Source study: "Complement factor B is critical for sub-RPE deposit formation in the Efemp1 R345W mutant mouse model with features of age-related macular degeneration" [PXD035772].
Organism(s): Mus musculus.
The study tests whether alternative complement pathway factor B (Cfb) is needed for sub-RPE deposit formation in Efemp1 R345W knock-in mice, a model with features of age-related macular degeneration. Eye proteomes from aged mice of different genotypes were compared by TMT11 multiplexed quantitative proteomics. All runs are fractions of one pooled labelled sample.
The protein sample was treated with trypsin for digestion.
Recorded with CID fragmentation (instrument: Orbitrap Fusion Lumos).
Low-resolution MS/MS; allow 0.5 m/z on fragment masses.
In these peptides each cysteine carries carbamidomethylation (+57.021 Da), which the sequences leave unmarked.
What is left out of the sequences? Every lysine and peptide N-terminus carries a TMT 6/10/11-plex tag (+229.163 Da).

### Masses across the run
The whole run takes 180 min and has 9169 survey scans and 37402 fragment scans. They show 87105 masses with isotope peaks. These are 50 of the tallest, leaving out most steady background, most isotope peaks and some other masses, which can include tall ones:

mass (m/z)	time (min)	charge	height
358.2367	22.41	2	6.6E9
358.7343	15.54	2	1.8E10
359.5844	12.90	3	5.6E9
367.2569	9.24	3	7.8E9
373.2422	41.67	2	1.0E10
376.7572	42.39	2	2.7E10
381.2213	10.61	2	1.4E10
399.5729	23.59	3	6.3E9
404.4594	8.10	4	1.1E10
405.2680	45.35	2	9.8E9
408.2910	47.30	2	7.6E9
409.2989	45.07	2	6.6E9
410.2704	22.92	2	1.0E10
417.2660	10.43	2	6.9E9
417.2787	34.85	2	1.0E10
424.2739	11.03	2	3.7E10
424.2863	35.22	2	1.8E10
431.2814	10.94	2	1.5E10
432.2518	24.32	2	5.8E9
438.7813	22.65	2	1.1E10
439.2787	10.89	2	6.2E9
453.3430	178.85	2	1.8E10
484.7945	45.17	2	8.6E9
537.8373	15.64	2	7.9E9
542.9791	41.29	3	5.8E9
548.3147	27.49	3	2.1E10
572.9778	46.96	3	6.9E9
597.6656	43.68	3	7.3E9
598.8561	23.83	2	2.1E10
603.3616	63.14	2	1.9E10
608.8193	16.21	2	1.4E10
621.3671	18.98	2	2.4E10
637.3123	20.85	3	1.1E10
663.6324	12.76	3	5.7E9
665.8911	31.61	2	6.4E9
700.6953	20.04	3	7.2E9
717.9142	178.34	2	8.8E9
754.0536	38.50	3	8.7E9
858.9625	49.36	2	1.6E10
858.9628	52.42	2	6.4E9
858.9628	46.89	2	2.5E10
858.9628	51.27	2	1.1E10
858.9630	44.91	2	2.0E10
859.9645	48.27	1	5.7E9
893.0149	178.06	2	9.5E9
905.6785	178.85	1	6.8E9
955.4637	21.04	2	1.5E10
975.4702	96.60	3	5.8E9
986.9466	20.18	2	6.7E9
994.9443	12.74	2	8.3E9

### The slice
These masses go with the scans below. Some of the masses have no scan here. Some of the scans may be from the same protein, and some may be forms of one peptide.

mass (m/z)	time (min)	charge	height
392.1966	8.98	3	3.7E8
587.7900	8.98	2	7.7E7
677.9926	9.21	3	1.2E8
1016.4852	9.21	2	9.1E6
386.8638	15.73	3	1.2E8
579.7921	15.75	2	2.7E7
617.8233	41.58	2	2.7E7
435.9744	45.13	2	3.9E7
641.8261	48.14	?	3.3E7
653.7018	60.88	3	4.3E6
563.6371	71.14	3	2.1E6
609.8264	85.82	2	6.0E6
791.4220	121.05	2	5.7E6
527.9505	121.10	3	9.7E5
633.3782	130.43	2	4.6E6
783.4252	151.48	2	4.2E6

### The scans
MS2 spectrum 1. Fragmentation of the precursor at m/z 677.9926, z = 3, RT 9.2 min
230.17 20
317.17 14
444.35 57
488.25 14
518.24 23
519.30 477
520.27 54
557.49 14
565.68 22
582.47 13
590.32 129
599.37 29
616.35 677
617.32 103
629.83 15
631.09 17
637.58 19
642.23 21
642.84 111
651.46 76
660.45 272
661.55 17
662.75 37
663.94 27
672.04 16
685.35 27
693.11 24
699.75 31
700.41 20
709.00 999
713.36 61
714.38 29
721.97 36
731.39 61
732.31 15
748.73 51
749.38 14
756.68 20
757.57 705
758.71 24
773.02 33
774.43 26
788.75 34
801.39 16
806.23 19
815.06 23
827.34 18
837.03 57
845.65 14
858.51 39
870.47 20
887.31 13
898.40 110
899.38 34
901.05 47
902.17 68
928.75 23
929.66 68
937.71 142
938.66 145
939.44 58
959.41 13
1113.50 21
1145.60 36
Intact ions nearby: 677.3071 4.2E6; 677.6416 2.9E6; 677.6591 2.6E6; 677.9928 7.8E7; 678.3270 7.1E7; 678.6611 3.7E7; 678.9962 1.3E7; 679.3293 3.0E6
Peak assignments:
- 616.35: y6
- 731.39: y7 +N[+0.9840]
- 444.35: y8^2 +R
- 721.97: y14^2
- 757.57: y15^2 +A
- 815.06: y16^2 +D
- 858.51: y17^2 +S
- 519.30: b3 +SSD
- 590.32: b4 +A
- 774.43: b6 +PS
- 1145.60: b10
- 651.46: b11^2 +R
- 709.00: b12^2 +N[+0.9840]
- 773.02: b14^2 +GA
- 837.03: b15^2 +Q
- 901.05: b16^2 +Q
- 929.66: b17^2 +G
- 599.37: y6-17
- 870.47: y8-17
- 1113.50: y11-17
- 520.27: b3 13C
- 617.32: y6 13C
- 732.31: y7 13C
Call: SSDAPSQGGERN[+0.9840]GAQQGR (0.98)
Protein: Lysyl oxidase homolog 1 (Loxl1, P97873)

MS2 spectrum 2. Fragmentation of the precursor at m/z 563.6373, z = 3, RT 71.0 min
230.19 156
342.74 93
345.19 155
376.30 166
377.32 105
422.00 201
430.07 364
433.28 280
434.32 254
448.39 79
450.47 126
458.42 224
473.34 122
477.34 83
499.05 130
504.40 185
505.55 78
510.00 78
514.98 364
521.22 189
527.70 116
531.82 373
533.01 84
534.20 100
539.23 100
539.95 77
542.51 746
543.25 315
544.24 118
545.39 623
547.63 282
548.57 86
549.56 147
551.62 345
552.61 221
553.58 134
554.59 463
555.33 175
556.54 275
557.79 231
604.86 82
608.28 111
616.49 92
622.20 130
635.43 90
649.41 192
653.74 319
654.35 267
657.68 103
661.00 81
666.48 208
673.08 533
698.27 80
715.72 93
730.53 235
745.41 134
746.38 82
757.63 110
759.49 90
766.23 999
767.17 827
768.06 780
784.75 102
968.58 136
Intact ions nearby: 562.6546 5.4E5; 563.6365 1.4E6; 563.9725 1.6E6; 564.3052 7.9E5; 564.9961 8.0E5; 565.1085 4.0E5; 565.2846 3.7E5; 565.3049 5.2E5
Peak assignments: none made
Call: unknown

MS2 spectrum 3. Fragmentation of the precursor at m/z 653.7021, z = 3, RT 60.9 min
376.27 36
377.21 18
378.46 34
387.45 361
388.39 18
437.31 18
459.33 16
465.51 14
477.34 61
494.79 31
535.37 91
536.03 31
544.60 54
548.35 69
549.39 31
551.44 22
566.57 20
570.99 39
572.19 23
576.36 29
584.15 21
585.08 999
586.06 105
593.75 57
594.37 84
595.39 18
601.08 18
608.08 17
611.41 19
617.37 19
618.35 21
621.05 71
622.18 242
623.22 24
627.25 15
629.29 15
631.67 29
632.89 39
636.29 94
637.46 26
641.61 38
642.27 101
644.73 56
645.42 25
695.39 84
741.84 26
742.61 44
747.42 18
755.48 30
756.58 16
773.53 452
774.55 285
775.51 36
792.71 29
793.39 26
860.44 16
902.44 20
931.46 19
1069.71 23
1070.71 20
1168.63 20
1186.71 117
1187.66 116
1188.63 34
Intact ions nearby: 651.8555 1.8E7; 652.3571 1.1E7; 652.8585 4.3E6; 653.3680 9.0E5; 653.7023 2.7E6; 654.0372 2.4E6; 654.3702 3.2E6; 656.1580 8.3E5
Peak assignments:
- 376.27: y1 +K
- 477.34: y2 +T
- 548.35: y3 +A
- 773.53: y5 +PQ
- 387.45: y5^2
- 566.57: y9^2
- 1186.71: b11
- 642.27: b12^2 +P
- 755.48: y5-18
- 535.37: b10-18^2
- 585.08: b11-18^2
- 549.39: y3 13C
- 756.58: y5-18 13C
- 774.55: y5 13C
Call: GATQGPSTGTVPQATK (0.99)
Protein: Zinc finger protein 830 (Znf830, Q8R1N0)

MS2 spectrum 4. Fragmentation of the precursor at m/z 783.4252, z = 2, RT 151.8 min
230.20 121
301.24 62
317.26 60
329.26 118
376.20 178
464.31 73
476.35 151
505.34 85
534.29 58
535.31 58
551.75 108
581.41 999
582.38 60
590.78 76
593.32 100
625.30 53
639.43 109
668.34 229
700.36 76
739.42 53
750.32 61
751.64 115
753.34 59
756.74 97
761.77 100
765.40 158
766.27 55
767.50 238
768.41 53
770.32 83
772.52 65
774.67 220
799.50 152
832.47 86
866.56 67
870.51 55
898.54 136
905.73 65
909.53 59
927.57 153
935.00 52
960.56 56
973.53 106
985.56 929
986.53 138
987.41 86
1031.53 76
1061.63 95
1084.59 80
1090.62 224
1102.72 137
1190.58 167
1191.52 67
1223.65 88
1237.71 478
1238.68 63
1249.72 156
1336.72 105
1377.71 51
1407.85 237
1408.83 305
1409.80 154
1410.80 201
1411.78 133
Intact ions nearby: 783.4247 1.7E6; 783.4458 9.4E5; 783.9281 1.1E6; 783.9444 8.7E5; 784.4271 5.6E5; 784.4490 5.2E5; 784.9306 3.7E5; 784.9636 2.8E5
Peak assignments:
- 376.20: y1 +K
- 505.34: y2 +E
- 668.34: y3 +Y
- 799.50: y4 +M
- 927.57: y5 +Q
- 464.31: y5^2
- 1090.62: y6 +Y
- 1237.71: y7 +F
- 329.26: b1 +V
- 476.35: b2 +F
- 639.43: b3 +Y
- 767.50: b4 +Q
- 898.54: b5 +M
- 1061.63: b6 +Y
- 1190.58: b7 +E
- 909.53: y5-18
- 750.32: b4-17
- 301.24: a1
- 739.42: a4
- 870.51: a5
- 774.67: prec-18^2
- 768.41: b4 13C
- 1191.52: b7 13C
- 1238.68: y7 13C
Call: VFYQMYEK (0.99)
Protein: Isoleucine--tRNA ligase, mitochondrial (Iars2, Q8BIJ6)

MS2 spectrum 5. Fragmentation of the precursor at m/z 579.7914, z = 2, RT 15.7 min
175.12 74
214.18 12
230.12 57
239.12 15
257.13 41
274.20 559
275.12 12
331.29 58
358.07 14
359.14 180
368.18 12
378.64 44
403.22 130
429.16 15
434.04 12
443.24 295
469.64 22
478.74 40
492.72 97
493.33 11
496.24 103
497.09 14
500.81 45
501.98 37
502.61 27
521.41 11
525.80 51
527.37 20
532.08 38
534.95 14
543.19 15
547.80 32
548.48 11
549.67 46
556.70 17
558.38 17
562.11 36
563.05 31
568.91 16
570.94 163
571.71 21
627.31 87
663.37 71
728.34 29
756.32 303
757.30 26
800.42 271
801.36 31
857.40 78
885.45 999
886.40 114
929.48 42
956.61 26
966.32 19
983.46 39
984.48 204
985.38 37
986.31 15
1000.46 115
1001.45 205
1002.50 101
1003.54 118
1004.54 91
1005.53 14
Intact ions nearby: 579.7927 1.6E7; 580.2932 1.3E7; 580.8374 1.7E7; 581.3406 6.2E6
Peak assignments:
- 175.12: y1 +R
- 274.20: y2 +V
- 403.22: y3 +E
- 663.37: y5 +ME
- 800.42: y6 +H
- 359.14: b1 +E
- 496.24: b2 +H
- 627.31: b3 +M
- 756.32: b4 +E
- 885.45: b5 +E
- 443.24: b5^2
- 984.48: b6 +V
- 492.72: b6^2
- 257.13: y2-17
- 331.29: a1
- 728.34: a4
- 857.40: a5
- 570.94: prec-18^2
- 497.09: b2 13C
- 757.30: b4 13C
- 801.36: y6 13C
- 886.40: b5 13C
- 985.38: b6 13C
Call: EHMEEVR (0.99)
Protein: Apolipoprotein E (Apoe, P08226)

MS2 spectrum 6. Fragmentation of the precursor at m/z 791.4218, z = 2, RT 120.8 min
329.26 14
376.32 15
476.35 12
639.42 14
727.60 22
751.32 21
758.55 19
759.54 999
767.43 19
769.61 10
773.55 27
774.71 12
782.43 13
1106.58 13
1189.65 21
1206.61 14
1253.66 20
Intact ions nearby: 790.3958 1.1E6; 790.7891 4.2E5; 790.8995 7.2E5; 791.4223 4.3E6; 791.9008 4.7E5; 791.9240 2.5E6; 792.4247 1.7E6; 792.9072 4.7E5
Relative to scan 4, the neutral mass is about 15.99 Da heavier. The peaks in common include scan 4's b1, b2, b3, b4 and y1. Shifted by that mass: scan 4's b7 to 1206.61, y7 to 1253.66.
Peak assignments:
- 376.32: y1 +K
- 1253.66: y7
- 329.26: b1 +V
- 476.35: b2 +F
- 639.42: b3 +Y
- 767.43: b4 +Q
- 1206.61: b7 +M[+15.9949]YE
- 1189.65: b7-17
Call: VFYQM[+15.9949]YEK (0.90)
Protein: Isoleucine--tRNA ligase, mitochondrial (Iars2, Q8BIJ6)

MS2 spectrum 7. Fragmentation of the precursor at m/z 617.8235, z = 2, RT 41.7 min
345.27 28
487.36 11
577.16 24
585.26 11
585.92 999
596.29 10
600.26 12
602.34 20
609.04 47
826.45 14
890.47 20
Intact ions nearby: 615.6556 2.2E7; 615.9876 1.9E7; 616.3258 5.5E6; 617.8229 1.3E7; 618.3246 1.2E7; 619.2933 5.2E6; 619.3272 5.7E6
Peak assignments:
- 890.47: y8
- 345.27: b1 +D
- 487.36: a3
- 609.04: prec-18^2
Call: DGIM[+15.9949]NLNGR (0.60) / DEMREVAR (0.10) / something unlisted (0.30)
More than one sequence is compatible with the scan.
Protein: Transcription initiation factor IIA subunit 1 (Gtf2a1, Q99PM3), if the peptide is right

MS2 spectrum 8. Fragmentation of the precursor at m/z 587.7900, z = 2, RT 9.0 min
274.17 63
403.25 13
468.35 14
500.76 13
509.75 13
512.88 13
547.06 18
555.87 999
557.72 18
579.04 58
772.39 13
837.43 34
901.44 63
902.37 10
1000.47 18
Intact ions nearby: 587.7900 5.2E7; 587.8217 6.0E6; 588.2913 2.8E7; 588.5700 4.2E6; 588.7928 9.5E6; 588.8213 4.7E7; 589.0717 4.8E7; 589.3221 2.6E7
Against scan 5, this peptide measures about 16.00 Da heavier. Shared peaks include scan 5's y2 and y3. Moved by the same mass: that scan's b4 to 772.39, b5 to 901.44, b6 to 1000.47.
Peak assignments:
- 274.17: y2 +VR
- 403.25: y3 +E
- 772.39: b4
- 901.44: b5 +E
- 1000.47: b6 +V
- 579.04: prec-18^2
- 902.37: b5 13C
Call: EHM[+15.9949]EEVR (0.90)
Protein: Apolipoprotein E (Apoe, P08226)

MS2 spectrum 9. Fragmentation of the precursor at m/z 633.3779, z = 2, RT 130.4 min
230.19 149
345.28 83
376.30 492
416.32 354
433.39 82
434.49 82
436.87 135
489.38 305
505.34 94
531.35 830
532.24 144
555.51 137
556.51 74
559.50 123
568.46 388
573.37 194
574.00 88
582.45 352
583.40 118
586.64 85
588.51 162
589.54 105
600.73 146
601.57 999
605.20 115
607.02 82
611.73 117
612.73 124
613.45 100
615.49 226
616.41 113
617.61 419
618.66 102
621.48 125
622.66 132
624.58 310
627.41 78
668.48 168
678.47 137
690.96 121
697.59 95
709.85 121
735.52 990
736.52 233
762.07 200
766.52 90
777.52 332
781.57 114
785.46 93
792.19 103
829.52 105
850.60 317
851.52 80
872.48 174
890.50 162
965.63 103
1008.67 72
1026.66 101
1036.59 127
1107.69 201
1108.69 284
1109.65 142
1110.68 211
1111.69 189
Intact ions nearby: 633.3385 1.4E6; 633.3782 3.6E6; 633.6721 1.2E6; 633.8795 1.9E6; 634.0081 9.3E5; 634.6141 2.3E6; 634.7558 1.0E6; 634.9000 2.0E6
Peak assignments:
- 376.30: y1 +K
- 489.38: y2 +L
- 588.51: y3 +V
- 735.52: y4 +F
- 850.60: y5 +D
- 965.63: y6 +D
- 416.32: b2 +AD
- 531.35: b3 +D
- 678.47: b4 +F
- 777.52: b5 +V
- 890.50: b6 +L
- 872.48: b6-18
- 624.58: prec-18^2
- 532.24: b3 13C
- 736.52: y4 13C
- 851.52: y5 13C
Call: ADDFVLK (0.99)
Protein: Lysine-specific demethylase 9 (Rsbn1, Q80T69)

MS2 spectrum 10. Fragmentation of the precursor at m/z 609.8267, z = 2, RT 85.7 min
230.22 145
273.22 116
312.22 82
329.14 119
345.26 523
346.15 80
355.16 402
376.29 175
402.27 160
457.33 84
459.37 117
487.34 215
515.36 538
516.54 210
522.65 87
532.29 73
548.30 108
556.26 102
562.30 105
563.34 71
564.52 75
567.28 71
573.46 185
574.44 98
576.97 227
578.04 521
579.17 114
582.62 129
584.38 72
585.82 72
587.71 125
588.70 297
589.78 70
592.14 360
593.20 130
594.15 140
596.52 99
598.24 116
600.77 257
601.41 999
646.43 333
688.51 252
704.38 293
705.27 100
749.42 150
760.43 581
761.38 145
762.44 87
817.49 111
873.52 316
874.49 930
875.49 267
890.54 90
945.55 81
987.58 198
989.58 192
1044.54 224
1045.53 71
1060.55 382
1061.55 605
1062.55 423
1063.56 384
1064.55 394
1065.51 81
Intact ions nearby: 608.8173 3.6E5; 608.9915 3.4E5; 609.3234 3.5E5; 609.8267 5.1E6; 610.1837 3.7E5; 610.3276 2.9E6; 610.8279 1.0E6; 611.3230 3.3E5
Peak assignments:
- 459.37: y4
- 230.22: y4^2
- 573.46: y5 +N
- 704.38: y6 +M
- 817.49: y7 +I
- 874.49: y8 +G
- 345.26: b1 +D
- 402.27: b2 +G
- 515.36: b3 +I
- 646.43: b4 +M
- 760.43: b5 +N
- 873.52: b6 +L
- 987.58: b7 +N
- 1044.54: b8 +G
- 487.34: a3
- 600.77: prec-18^2
- 516.54: b3 13C
- 705.27: y6 13C
- 761.38: b5 13C
- 875.49: y8 13C
- 1045.53: b8 13C
Call: DGIMNLNGR (0.99)
Protein: Transcription initiation factor IIA subunit 1 (Gtf2a1, Q99PM3)

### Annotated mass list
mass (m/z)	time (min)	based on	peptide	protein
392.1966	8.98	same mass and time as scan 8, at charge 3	EHM[+15.9949]EEVR	Apoe
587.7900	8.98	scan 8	EHM[+15.9949]EEVR	Apoe
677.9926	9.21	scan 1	SSDAPSQGGERN[+0.9840]GAQQGR	Loxl1
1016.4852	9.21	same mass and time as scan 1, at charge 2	SSDAPSQGGERN[+0.9840]GAQQGR	Loxl1
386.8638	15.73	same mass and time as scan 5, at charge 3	EHMEEVR	Apoe
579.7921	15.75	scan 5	EHMEEVR	Apoe
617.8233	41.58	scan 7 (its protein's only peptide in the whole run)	DGIM[+15.9949]NLNGR (uncertain)	Gtf2a1, if the peptide is right (rests on one peptide)
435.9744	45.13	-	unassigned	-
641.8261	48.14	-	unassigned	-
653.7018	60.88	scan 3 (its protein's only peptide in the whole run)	GATQGPSTGTVPQATK	Znf830 (rests on one peptide)
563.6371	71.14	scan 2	unassigned	-
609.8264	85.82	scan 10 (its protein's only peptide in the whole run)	DGIMNLNGR	Gtf2a1 (rests on one peptide)
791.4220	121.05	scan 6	VFYQM[+15.9949]YEK	Iars2
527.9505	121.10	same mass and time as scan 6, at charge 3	VFYQM[+15.9949]YEK	Iars2
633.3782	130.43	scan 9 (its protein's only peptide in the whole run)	ADDFVLK	Rsbn1 (rests on one peptide)
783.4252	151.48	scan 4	VFYQMYEK	Iars2